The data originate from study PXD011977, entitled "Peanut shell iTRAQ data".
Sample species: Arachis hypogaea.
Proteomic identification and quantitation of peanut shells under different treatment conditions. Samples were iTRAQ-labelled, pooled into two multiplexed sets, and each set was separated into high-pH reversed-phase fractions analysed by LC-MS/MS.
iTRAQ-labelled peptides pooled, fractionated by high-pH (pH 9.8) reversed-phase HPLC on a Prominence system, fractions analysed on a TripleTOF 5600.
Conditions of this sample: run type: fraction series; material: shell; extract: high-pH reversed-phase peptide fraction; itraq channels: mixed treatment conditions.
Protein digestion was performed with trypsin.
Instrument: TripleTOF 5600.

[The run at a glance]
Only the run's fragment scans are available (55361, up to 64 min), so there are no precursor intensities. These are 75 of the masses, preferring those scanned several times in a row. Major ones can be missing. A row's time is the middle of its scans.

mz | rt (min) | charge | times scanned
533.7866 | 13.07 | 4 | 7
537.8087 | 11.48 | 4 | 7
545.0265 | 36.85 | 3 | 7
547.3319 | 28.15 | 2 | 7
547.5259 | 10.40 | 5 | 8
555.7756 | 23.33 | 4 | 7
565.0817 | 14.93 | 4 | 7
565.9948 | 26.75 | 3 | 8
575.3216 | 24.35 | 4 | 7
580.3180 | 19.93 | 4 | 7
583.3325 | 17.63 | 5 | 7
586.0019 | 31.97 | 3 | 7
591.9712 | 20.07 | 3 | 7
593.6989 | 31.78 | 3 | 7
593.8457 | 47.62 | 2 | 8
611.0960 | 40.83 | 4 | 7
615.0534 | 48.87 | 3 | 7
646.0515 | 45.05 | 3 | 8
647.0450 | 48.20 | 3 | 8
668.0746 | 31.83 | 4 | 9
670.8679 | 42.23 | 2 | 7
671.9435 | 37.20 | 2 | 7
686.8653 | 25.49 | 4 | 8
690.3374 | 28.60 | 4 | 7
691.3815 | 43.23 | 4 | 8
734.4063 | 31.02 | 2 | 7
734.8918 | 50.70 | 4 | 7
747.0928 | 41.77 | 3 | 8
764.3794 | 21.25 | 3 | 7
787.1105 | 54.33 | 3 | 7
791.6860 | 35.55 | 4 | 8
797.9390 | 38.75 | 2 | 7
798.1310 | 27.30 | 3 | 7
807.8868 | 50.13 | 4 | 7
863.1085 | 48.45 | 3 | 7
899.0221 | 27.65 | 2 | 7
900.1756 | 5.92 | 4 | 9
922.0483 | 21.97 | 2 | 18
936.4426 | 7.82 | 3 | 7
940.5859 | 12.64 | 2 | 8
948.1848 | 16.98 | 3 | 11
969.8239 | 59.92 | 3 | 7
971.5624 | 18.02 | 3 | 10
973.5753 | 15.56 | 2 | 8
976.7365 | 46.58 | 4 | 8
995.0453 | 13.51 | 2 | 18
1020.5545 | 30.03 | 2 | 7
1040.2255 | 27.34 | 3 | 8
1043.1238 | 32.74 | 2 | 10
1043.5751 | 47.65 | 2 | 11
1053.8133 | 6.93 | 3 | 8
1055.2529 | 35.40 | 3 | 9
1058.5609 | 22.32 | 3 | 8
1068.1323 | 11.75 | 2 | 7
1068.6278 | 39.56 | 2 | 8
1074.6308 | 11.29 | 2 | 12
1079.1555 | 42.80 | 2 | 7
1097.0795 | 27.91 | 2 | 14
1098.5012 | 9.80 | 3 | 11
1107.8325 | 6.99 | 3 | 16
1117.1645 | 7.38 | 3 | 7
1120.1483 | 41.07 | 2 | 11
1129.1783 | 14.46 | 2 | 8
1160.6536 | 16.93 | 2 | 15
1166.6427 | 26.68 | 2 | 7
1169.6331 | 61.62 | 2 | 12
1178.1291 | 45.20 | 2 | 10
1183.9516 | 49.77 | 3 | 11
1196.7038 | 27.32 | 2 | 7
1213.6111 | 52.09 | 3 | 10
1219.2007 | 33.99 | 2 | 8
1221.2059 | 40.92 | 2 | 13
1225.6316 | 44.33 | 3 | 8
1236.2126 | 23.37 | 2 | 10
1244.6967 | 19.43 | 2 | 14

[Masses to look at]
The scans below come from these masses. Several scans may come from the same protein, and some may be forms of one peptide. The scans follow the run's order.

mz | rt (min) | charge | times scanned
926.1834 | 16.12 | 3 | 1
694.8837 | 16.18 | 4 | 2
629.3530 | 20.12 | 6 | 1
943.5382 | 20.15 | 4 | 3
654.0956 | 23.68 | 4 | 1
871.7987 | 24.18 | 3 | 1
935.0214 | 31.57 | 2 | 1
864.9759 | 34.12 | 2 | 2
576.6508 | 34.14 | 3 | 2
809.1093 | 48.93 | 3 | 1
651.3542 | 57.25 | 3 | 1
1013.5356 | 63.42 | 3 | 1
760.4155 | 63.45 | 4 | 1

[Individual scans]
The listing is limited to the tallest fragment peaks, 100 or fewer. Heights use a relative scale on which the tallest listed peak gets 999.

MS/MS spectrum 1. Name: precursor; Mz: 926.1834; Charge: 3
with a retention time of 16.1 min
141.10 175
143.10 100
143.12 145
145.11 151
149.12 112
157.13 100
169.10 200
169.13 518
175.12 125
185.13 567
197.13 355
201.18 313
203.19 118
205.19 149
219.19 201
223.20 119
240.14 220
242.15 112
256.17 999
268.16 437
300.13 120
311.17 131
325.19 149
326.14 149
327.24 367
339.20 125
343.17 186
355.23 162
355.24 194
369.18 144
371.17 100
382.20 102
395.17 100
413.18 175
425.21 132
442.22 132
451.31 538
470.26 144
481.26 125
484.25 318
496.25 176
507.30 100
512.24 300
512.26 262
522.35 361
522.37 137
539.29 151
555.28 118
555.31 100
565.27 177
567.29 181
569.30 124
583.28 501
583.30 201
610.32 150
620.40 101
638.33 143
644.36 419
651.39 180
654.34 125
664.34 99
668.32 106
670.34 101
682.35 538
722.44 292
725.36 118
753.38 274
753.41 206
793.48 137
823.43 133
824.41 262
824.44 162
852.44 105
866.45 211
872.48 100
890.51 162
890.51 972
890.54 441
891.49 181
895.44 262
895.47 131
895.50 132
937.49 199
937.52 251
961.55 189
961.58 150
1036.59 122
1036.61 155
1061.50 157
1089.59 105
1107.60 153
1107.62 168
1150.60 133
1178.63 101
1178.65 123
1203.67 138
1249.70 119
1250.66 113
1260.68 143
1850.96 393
Fragment assignments: 157.13 (a2), 185.13 (b2), 256.17 (b3), 268.16 (internal-AVP), 311.17 (internal-AAAP), 327.24 (a4), 355.24 (b4), 369.18 (internal-PAAE), 413.18 (internal-PSGGGG), 451.31 (y1), 522.35 (y2), 651.39 (y3), 722.44 (y4), 793.48 (y5), 890.51 (y6), 937.52 (b12), 961.55 (y7), 1036.59 (b13), 1089.59 (b14-H2O), 1107.62 (b14), 1178.65 (b15), 1203.67 (y11), 1249.70 (b16), 1260.68 (y12)
Putative IDs: {"LAAVPSGGGGVAVAAAPVAGGGGAAPAAEAK[+304.2054]": 0.99}
Protein: 60S acidic ribosomal protein (Ahy_A01g004004, A0A445EUK7)

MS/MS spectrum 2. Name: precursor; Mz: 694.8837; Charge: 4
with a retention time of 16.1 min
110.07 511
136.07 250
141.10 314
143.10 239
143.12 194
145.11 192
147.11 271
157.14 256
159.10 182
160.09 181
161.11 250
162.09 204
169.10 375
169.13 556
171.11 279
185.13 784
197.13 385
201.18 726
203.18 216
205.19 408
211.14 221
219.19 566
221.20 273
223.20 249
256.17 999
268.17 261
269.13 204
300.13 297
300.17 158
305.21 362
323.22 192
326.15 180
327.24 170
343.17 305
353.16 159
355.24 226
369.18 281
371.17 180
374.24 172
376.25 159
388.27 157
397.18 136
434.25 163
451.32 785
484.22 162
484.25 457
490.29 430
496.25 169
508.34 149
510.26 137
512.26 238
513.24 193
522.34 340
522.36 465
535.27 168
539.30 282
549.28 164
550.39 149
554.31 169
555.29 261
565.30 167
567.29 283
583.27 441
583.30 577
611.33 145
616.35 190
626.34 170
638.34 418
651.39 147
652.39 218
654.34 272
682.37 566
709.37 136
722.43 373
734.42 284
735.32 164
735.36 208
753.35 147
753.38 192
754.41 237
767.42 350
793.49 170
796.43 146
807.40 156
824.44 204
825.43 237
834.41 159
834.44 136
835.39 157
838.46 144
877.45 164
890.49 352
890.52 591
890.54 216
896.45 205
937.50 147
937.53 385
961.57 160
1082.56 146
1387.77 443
The same neutral mass as scan 1, in a different charge state and at about the same time. Recurring here: that scan's b3, b4, y1, y3, y4, y5, y6 and y7.
Fragment assignments: 185.13 (b2), 256.17 (b3), 305.21 (intact tag), 327.24 (a4), 355.24 (b4), 451.32 (y1), 522.36 (y2), 651.39 (y3), 722.43 (y4), 767.42 (b10), 793.49 (y5), 890.52 (y6), 937.50 (b12), 961.57 (y7)
Putative IDs: {"LAAVPSGGGGVAVAAAPVAGGGGAAPAAEAK[+304.2054]": 0.90}
Protein: 60S acidic ribosomal protein (Ahy_A01g004004, A0A445EUK7)

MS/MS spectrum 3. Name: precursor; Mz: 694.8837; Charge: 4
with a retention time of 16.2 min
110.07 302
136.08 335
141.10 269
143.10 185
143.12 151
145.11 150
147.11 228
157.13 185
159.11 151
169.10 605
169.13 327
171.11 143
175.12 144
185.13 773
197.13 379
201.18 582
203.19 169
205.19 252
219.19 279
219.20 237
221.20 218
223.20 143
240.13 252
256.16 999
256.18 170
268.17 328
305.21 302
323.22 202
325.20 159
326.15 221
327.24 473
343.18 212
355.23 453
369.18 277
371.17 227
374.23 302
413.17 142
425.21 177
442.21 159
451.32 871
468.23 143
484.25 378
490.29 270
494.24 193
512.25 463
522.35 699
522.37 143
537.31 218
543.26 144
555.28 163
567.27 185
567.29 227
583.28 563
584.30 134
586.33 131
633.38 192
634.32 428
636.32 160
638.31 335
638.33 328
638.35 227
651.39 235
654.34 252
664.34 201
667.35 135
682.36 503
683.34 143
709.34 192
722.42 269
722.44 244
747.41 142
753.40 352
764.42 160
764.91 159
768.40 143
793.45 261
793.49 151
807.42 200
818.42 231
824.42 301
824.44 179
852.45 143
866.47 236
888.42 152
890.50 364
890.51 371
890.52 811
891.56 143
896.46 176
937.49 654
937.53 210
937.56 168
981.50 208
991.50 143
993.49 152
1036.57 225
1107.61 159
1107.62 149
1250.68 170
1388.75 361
The same precursor as scan 2 and at about the same time. The peaks in common include that scan's b3, b4, b12, y1, y2, y3, y4 and y6.
Fragment assignments: 157.13 (a2), 185.13 (b2), 240.13 (internal-AAP), 256.16 (b3), 268.17 (internal-AVP), 305.21 (intact tag), 355.23 (b4), 413.17 (internal-PSGGGG), 451.32 (y1), 522.35 (y2), 633.38 (y3-H2O), 651.39 (y3), 722.44 (y4), 764.42 (y15++), 866.47 (b11), 890.52 (y6), 937.49 (b12), 1036.57 (b13), 1107.61 (b14), 1388.75 (precursor++)
Putative IDs: {"LAAVPSGGGGVAVAAAPVAGGGGAAPAAEAK[+304.2054]": 0.90}
Protein: 60S acidic ribosomal protein (Ahy_A01g004004, A0A445EUK7)

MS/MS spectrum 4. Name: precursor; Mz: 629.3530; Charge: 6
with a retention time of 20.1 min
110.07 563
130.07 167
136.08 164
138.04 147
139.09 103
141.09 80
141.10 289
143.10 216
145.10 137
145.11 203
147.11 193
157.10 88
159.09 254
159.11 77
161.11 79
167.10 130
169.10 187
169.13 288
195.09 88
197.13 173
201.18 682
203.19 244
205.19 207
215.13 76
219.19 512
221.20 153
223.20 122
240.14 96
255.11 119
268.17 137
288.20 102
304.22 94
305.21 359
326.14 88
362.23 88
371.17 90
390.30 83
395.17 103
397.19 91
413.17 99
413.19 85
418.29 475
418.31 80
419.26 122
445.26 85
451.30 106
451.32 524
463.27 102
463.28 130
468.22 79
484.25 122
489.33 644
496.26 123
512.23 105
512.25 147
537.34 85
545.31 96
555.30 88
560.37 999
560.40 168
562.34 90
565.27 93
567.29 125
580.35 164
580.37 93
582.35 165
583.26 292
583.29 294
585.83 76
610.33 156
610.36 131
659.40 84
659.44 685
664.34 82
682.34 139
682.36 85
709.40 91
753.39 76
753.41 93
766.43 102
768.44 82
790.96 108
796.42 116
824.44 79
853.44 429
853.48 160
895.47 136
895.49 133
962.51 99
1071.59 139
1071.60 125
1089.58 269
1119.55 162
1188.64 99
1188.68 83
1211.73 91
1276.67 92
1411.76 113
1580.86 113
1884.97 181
Fragment assignments: 305.21 (intact tag), 390.30 (a1), 413.17 (internal-PSGGGG), 418.29 (b1), 451.32 (y1), 489.33 (b2), 560.37 (b3), 562.34 (y2-H2O), 580.35 (y2), 659.44 (b4), 709.40 (y3), 790.96 (y9++), 853.48 (y11-NH3++), 1071.60 (b10)
Putative IDs: {"[+304.2054]-LAAVPSGGGGVAVAAAPVAGGGGAAPAAEAK[+304.2054]EEK[+304.2054]": 0.90}
Protein: 60S acidic ribosomal protein (Ahy_A01g004004, A0A445EUK7)

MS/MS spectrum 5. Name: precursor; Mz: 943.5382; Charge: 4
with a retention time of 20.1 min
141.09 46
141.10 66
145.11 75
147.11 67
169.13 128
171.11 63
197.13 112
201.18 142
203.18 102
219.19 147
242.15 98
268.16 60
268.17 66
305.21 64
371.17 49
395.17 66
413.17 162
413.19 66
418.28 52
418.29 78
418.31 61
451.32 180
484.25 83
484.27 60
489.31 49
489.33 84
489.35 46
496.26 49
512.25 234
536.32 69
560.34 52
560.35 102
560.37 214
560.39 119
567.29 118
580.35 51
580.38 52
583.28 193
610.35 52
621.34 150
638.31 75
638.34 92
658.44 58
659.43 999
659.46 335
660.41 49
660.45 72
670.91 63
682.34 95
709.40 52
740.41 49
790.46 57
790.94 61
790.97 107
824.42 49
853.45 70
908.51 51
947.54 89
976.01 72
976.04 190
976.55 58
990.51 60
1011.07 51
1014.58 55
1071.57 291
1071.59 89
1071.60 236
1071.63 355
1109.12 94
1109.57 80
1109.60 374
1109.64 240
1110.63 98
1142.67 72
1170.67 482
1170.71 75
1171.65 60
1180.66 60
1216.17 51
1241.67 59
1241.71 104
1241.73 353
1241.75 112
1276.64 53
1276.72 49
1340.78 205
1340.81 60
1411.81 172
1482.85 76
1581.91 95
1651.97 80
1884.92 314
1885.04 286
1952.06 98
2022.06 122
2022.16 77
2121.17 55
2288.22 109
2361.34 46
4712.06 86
Same neutral mass as scan 4, in a different charge state and at about the same time. Recurring here: that scan's b2, b3, b4, b10, y1, y2, y3 and y9++.
Fragment assignments: 242.15 (internal-AAV), 268.16 (internal-AVP), 305.21 (intact tag), 413.17 (internal-PSGGGG), 418.29 (b1), 451.32 (y1), 489.33 (b2), 560.37 (b3), 580.35 (y2), 659.43 (b4), 709.40 (y3), 790.97 (y9++), 947.54 (y14++), 976.04 (y15++), 1014.58 (b9), 1071.60 (b10), 1109.60 (y18++), 1142.67 (a11), 1170.67 (b11), 1171.65 (y20-H2O++), 1180.66 (y20++), 1216.17 (y21++), 1241.71 (b12), 1340.78 (b13), 1411.81 (b14), 1482.85 (b15), 1651.97 (y10), 2022.06 (y16), 2121.17 (y17), 2288.22 (b26)
Putative IDs: {"[+304.2054]-LAAVPSGGGGVAVAAAPVAGGGGAAPAAEAK[+304.2054]EEK[+304.2054]": 0.99}
Protein: 60S acidic ribosomal protein (Ahy_A01g004004, A0A445EUK7)

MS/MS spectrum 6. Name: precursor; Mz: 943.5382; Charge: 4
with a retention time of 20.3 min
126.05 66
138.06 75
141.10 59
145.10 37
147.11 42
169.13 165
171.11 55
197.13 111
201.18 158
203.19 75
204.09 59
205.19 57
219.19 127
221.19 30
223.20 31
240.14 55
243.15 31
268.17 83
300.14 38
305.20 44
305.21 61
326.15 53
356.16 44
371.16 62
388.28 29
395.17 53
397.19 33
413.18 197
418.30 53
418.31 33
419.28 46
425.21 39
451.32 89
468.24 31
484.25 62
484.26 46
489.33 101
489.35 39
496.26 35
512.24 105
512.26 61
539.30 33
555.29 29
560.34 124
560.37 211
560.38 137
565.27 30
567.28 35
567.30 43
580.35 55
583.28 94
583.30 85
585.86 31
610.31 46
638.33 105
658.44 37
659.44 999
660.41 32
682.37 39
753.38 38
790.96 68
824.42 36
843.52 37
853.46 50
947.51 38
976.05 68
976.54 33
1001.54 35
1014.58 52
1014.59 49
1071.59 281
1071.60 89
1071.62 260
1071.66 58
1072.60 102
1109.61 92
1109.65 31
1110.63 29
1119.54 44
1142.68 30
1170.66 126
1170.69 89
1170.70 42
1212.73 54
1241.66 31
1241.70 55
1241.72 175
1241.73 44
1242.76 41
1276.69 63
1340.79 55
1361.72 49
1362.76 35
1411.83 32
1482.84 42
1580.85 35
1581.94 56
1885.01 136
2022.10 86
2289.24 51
Same precursor as scan 5 and at about the same time. Shared peaks include that scan's b14, b15, y1, y2, y9++, y15++, y16 and y18++.
Fragment assignments: 268.17 (internal-AVP), 305.21 (intact tag), 418.30 (b1), 451.32 (y1), 489.33 (b2), 560.37 (b3), 580.35 (y2), 659.44 (b4), 790.96 (y9++), 843.52 (b6), 976.05 (y15++), 1014.59 (b9), 1071.62 (b10), 1109.61 (y18++), 1142.68 (a11), 1170.69 (b11), 1212.73 (y5), 1241.72 (b12), 1340.79 (b13), 1411.83 (b14), 1482.84 (b15), 2022.10 (y16), 2289.24 (y19)
Putative IDs: {"[+304.2054]-LAAVPSGGGGVAVAAAPVAGGGGAAPAAEAK[+304.2054]EEK[+304.2054]": 0.99}
Protein: 60S acidic ribosomal protein (Ahy_A01g004004, A0A445EUK7)

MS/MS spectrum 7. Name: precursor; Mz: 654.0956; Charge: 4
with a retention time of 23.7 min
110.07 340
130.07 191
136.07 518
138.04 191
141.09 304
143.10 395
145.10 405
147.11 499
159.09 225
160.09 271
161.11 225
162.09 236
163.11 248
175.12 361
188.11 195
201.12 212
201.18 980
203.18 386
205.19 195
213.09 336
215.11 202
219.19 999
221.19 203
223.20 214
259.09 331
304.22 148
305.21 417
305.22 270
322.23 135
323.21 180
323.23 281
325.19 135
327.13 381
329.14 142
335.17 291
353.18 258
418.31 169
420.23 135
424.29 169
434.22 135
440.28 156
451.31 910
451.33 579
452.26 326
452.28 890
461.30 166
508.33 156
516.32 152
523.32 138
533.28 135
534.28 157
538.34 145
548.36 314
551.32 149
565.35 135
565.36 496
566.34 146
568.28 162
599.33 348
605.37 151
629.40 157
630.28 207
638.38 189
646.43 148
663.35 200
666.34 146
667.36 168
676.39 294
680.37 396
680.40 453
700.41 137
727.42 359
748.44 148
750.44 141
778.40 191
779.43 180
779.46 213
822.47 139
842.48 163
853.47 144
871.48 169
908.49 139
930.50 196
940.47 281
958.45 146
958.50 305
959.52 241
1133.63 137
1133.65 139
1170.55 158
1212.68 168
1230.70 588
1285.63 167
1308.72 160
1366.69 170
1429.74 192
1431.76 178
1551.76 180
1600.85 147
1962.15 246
Fragment assignments: 424.29 (a1), 451.33 (y1), 452.28 (b1), 565.36 (y2), 663.35 (y3-NH3), 680.40 (y3), 727.42 (b3), 779.46 (y4), 853.47 (b5-H2O), 871.48 (b5), 930.50 (a6), 940.47 (b6-H2O), 958.50 (b6), 1133.65 (y8), 1212.68 (y9-H2O), 1230.70 (y9), 1366.69 (b10-NH3)
Putative IDs: {"[+304.2054]-FFQSGSPDNVPPGTVVDNK[+304.2054]": 0.99}
Protein: Protein argonaute (Ahy_A04g021608, A0A445DKV8)

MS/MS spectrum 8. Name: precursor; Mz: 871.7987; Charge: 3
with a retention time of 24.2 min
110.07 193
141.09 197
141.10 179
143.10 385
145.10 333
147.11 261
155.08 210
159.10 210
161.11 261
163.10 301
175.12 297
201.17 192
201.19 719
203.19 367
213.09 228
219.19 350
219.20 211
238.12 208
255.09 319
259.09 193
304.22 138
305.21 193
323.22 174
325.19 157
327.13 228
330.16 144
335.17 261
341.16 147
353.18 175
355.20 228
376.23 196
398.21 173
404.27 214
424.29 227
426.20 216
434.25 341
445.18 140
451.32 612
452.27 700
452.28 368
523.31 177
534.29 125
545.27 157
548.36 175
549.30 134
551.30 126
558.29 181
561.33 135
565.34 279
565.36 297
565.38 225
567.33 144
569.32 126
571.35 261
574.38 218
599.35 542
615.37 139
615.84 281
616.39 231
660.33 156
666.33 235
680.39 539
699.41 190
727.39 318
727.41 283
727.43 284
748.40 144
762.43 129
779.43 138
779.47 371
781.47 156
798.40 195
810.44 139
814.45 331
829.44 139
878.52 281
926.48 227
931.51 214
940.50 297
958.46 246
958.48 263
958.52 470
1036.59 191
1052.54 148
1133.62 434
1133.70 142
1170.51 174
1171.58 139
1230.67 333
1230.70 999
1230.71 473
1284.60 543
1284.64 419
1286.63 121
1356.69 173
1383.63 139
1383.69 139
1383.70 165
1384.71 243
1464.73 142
The same neutral mass as scan 7, in a different charge state. The peaks in common include scan 7's b1, b3, b6, y1, y2, y3, y4 and y9.
Fragment assignments: 305.21 (intact tag), 327.13 (internal-PDN), 353.18 (internal-PPGT), 355.20 (internal-PGTV), 424.29 (a1), 426.20 (internal-PDNV), 451.32 (y1), 452.28 (b1), 565.36 (y2), 567.33 (y8++), 571.35 (a2), 599.35 (b2), 680.39 (y3), 699.41 (a3), 727.41 (b3), 762.43 (y4-NH3), 779.47 (y4), 814.45 (b4), 878.52 (y5), 940.50 (b6-H2O), 958.48 (b6), 1036.59 (y7), 1230.70 (y9), 1284.60 (b9), 1383.69 (b10)
Putative IDs: {"[+304.2054]-FFQSGSPDNVPPGTVVDNK[+304.2054]": 0.99}
Protein: Protein argonaute (Ahy_A04g021608, A0A445DKV8)

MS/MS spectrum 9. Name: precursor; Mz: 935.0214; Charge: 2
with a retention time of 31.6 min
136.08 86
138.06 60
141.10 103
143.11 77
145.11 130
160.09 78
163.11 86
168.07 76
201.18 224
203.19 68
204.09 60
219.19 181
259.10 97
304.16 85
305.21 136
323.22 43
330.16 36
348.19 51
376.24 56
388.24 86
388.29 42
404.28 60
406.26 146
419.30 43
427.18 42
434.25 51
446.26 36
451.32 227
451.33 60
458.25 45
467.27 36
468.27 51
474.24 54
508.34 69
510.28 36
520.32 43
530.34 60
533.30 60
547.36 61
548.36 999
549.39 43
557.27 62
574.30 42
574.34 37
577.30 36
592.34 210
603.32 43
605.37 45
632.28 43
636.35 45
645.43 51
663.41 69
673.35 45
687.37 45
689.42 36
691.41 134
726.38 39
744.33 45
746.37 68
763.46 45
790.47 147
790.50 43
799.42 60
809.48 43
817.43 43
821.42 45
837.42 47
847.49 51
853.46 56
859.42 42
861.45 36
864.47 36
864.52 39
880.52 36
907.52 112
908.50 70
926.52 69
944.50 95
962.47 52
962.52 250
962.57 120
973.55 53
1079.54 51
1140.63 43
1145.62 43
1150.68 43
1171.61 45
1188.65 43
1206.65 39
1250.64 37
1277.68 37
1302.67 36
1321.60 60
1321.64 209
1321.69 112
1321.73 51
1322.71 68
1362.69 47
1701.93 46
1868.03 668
Fragment assignments: 305.21 (intact tag), 406.26 (b1), 451.32 (y1), 548.36 (y2), 574.34 (b2-H2O), 592.34 (b2), 663.41 (y3), 691.41 (b3), 790.47 (b4), 847.49 (b5), 907.52 (y5), 926.52 (precursor-NH3++), 944.50 (b6-H2O), 962.52 (b6), 1188.65 (b8-H2O), 1206.65 (b8), 1321.69 (b9)
Putative IDs: {"[+304.2054]-TWVVGDPFDPK[+304.2054]": 0.99}
Protein: Aldehyde dehydrogenase 1 (Ahy_A05g023129, A0A445D2H9)

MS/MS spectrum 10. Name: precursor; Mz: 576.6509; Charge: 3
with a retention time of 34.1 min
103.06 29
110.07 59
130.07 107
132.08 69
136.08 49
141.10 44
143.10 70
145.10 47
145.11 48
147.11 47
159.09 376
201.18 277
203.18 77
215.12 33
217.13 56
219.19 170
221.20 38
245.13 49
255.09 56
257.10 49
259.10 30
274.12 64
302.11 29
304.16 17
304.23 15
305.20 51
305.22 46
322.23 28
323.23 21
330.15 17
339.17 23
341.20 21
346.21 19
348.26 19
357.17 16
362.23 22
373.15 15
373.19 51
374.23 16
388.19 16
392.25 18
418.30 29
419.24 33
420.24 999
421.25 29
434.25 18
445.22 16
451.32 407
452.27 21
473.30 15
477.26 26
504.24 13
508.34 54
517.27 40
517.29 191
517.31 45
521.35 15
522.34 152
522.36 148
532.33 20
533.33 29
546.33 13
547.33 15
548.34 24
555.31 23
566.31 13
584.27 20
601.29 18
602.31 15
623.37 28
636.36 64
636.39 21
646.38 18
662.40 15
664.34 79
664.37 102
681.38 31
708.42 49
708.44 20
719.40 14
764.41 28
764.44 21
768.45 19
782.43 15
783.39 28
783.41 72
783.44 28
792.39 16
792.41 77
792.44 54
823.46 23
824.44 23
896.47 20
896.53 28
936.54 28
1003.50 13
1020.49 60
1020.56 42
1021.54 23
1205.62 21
Fragment assignments: 159.09 (W immonium), 217.13 (internal-PF-CO), 245.13 (internal-PF), 274.12 (internal-DW-CO), 302.11 (internal-DW), 346.21 (y3-NH3++), 373.15 (internal-DWA), 373.19 (internal-PFQ), 392.25 (a1), 420.24 (b1), 451.32 (y1), 517.29 (b2), 522.36 (y2), 636.36 (a3), 664.37 (b3), 708.44 (y3), 792.41 (b4), 823.46 (y4), 936.54 (y5), 1003.50 (b6-NH3)
Putative IDs: {"[+304.2054]-DPFQLDWAK[+304.2054]": 0.99}
Protein: Protein argonaute (Ahy_A04g021608, A0A445DKV8)

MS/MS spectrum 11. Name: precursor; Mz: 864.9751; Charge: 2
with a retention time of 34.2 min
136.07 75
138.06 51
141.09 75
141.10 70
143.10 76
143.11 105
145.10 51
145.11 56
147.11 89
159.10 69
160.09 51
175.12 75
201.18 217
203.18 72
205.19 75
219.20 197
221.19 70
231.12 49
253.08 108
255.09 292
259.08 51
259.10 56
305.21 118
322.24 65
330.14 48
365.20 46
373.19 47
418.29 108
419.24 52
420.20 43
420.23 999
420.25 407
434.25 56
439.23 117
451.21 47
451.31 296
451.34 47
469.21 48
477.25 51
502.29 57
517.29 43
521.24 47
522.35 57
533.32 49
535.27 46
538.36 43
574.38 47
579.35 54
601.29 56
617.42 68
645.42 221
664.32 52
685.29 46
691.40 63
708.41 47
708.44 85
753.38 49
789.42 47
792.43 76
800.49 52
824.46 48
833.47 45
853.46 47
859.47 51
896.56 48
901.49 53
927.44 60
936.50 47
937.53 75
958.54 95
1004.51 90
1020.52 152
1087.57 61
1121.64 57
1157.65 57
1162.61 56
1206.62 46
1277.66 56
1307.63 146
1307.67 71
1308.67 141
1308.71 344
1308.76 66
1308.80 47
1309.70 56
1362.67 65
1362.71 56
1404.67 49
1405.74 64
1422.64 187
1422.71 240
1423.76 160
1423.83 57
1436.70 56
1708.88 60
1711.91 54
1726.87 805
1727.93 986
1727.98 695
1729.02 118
Fragment assignments: 420.23 (b1), 451.31 (y1), 517.29 (b2), 522.35 (y2), 691.40 (y3-NH3), 708.44 (y3), 792.43 (b4), 1020.52 (b6), 1206.62 (b7), 1277.66 (b8), 1308.71 (y8)
Putative IDs: {"[+304.2054]-DPFQLDWAK[+304.2054] selected as M+1": 0.98}
Protein: Protein argonaute (Ahy_A04g021608, A0A445DKV8)

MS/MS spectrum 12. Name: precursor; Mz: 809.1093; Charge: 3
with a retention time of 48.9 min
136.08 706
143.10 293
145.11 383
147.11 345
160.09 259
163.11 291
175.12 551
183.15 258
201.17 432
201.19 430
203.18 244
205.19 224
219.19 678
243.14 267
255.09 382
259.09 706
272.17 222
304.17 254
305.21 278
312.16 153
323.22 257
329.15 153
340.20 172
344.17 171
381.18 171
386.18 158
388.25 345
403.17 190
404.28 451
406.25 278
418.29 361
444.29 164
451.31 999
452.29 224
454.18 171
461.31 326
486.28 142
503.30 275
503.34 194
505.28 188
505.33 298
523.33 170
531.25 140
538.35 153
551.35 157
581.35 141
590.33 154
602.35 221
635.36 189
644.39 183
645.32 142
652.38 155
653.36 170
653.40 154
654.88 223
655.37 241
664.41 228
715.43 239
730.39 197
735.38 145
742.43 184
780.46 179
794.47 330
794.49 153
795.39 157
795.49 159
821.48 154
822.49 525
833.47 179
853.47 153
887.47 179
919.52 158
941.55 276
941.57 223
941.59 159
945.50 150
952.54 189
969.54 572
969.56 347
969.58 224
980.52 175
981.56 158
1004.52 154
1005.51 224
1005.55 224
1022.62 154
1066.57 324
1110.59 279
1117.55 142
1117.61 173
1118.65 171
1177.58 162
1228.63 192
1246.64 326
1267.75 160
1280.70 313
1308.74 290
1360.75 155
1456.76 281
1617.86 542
Fragment assignments: 136.08 (Y immonium), 175.12 (y1), 305.21 (intact tag), 461.31 (b1), 486.28 (y4-NH3), 503.30 (y4), 581.35 (b7-H2O++), 602.35 (y5), 715.43 (y6), 941.55 (a5), 952.54 (b5-NH3), 969.54 (b5), 1004.52 (y8), 1005.55 (b14++), 1117.61 (y9), 1228.63 (y10-H2O), 1246.64 (y10), 1308.74 (b8), 1456.76 (y12)
Putative IDs: {"[+304.2054]-RPTYFPIELC[+57.0215]ELVSLQR": 0.99}
Protein: Protein argonaute (Ahy_A04g021608, A0A445DKV8)

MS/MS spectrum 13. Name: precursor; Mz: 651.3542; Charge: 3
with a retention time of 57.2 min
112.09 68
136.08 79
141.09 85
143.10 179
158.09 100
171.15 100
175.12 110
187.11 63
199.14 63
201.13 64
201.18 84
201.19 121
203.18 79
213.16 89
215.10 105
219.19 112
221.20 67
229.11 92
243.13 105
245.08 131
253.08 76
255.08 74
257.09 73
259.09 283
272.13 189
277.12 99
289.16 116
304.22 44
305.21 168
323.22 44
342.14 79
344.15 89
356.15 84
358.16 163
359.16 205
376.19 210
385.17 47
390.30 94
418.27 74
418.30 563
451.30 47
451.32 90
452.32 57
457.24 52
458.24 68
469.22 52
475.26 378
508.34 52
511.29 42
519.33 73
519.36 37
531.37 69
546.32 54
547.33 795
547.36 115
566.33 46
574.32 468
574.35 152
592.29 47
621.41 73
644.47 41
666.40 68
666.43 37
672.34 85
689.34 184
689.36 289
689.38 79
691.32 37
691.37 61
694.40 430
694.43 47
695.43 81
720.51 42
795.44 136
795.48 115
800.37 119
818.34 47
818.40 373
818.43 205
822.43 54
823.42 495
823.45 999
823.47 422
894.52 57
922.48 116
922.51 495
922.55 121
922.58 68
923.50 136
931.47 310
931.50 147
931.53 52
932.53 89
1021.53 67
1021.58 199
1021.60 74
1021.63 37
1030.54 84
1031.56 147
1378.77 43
Fragment assignments: 112.09 (R-NH3 immonium), 158.09 (y1-NH3), 171.15 (internal-VV-CO), 175.12 (y1), 199.14 (internal-VV), 213.16 (internal-VL), 215.10 (internal-DV), 229.11 (internal-EV), 243.13 (internal-LE), 272.13 (y2-NH3), 277.12 (internal-EF), 289.16 (y2), 358.16 (internal-LED), 359.16 (y3-NH3), 376.19 (y3), 390.30 (a1), 418.30 (b1), 457.24 (y8-H2O++), 458.24 (y4-NH3), 475.26 (y4), 519.33 (a2), 547.33 (b2), 574.32 (y5), 666.40 (a3), 672.34 (y6-NH3), 689.36 (y6), 694.40 (b3), 800.37 (y7-H2O), 818.40 (y7), 823.45 (b4), 894.52 (a5), 922.51 (b5), 931.47 (y8), 1021.58 (b6), 1030.54 (y9), 1378.77 (b9)
Putative IDs: {"[+304.2054]-LEFEVVLEDVVSNR": 0.99}
Protein: Protein argonaute (Ahy_A04g021608, A0A445DKV8)

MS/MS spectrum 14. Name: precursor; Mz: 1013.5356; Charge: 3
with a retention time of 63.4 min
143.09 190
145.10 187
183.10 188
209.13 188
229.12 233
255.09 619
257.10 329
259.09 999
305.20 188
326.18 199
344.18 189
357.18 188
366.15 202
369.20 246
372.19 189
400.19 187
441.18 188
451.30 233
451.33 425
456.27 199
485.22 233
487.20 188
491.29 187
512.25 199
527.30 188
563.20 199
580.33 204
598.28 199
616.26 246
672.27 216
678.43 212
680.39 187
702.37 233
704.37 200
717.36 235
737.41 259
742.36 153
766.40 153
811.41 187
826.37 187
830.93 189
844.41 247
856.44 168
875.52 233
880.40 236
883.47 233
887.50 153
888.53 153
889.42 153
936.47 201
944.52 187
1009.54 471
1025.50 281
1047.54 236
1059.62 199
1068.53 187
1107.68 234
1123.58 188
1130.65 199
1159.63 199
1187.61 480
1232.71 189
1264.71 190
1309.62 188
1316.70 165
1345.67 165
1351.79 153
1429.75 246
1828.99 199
Fragment assignments: 491.29 (b1), 680.39 (y4), 1009.54 (y7), 1264.71 (y10)
Putative IDs: {"[+304.2054]-WAELIEENIEEIAALDTIDGGK[+304.2054] selected as M+1": 0.30, "[+304.2054]-PESALGIASNGGHGGTGGAVAAVRMPMLR": 0.20, "[+304.2054]-WAELIEEN[+0.9840]IEEIAALDTIDGGK[+304.2054]": 0.10, "another sequence or form": 0.40}
Protein: Aldehyde dehydrogenase 1 (Ahy_A05g023129, A0A445D2H9), if the peptide is right

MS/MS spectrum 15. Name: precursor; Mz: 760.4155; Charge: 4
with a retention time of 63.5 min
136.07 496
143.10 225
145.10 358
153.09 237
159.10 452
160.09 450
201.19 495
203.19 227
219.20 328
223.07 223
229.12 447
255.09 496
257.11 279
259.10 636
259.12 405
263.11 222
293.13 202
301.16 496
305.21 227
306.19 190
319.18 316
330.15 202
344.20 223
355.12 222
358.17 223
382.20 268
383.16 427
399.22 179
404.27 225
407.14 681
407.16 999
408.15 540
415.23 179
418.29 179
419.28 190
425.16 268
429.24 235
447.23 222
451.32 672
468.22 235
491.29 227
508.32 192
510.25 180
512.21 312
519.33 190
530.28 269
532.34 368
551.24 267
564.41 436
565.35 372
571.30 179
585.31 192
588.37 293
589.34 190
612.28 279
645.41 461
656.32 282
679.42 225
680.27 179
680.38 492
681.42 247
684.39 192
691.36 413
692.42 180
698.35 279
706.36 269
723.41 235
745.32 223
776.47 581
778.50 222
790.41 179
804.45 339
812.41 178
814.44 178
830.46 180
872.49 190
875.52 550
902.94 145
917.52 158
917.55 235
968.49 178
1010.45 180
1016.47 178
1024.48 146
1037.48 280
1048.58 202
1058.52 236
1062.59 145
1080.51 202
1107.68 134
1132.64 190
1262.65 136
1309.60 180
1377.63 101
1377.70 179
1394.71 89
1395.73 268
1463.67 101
Fragment assignments: 305.21 (intact tag), 451.32 (y1), 491.29 (b1), 565.35 (y3), 680.38 (y4), 691.36 (b3), 804.45 (b4), 917.55 (b5)
Putative IDs: {"[+304.2054]-WAELIEENIEEIAALDTIDGGK[+304.2054] selected as M+1": 0.70, "[+304.2054]-WAELIEEN[+0.9840]IEEIAALDTIDGGK[+304.2054]": 0.15, "another sequence or form": 0.15}
Protein: Aldehyde dehydrogenase 1 (Ahy_A05g023129, A0A445D2H9)

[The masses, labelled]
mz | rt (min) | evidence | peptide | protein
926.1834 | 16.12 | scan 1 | LAAVPSGGGGVAVAAAPVAGGGGAAPAAEAK[+304.2054] | 60S acidic ribosomal protein (A0A445EUK7)
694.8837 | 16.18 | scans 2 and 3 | LAAVPSGGGGVAVAAAPVAGGGGAAPAAEAK[+304.2054] | 60S acidic ribosomal protein (A0A445EUK7)
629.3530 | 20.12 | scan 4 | [+304.2054]-LAAVPSGGGGVAVAAAPVAGGGGAAPAAEAK[+304.2054]EEK[+304.2054] | 60S acidic ribosomal protein (A0A445EUK7)
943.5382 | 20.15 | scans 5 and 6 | [+304.2054]-LAAVPSGGGGVAVAAAPVAGGGGAAPAAEAK[+304.2054]EEK[+304.2054] | 60S acidic ribosomal protein (A0A445EUK7)
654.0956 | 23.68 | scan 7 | [+304.2054]-FFQSGSPDNVPPGTVVDNK[+304.2054] | Protein argonaute (A0A445DKV8)
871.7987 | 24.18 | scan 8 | [+304.2054]-FFQSGSPDNVPPGTVVDNK[+304.2054] | Protein argonaute (A0A445DKV8)
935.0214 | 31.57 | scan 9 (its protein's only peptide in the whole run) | [+304.2054]-TWVVGDPFDPK[+304.2054] | Aldehyde dehydrogenase 1 (A0A445D2H9) (rests on one peptide)
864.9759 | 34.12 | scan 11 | [+304.2054]-DPFQLDWAK[+304.2054] selected as M+1 | Protein argonaute (A0A445DKV8)
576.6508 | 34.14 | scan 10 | [+304.2054]-DPFQLDWAK[+304.2054] | Protein argonaute (A0A445DKV8)
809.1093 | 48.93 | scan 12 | [+304.2054]-RPTYFPIELC[+57.0215]ELVSLQR | Protein argonaute (A0A445DKV8)
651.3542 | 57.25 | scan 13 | [+304.2054]-LEFEVVLEDVVSNR | Protein argonaute (A0A445DKV8)
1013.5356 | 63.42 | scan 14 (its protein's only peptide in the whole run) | [+304.2054]-WAELIEENIEEIAALDTIDGGK[+304.2054] selected as M+1 (only a guess) | Aldehyde dehydrogenase 1 (A0A445D2H9), if the peptide is right (rests on one peptide)
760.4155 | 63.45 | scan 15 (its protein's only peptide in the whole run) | [+304.2054]-WAELIEENIEEIAALDTIDGGK[+304.2054] selected as M+1 (uncertain) | Aldehyde dehydrogenase 1 (A0A445D2H9) (rests on one peptide)

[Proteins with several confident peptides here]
- Scans 1, 2, 3, 4, 5 and 6: 2 peptides of 60S acidic ribosomal protein (Ahy_A01g004004, A0A445EUK7). These scans cover residues 62-95 of its 113 residues.
- Scans 7, 8, 10, 11, 12 and 13: 4 peptides of Protein argonaute (Ahy_A04g021608, A0A445DKV8). These scans cover residues 138-151, 295-303, 383-399 and 790-808 of its 926 residues.
- Scans 9 and 15: 2 peptides of Aldehyde dehydrogenase 1 (Ahy_A05g023129, A0A445D2H9). These scans cover residues 96-117 and 333-343 of its 506 residues. Scan 14 may belong here too.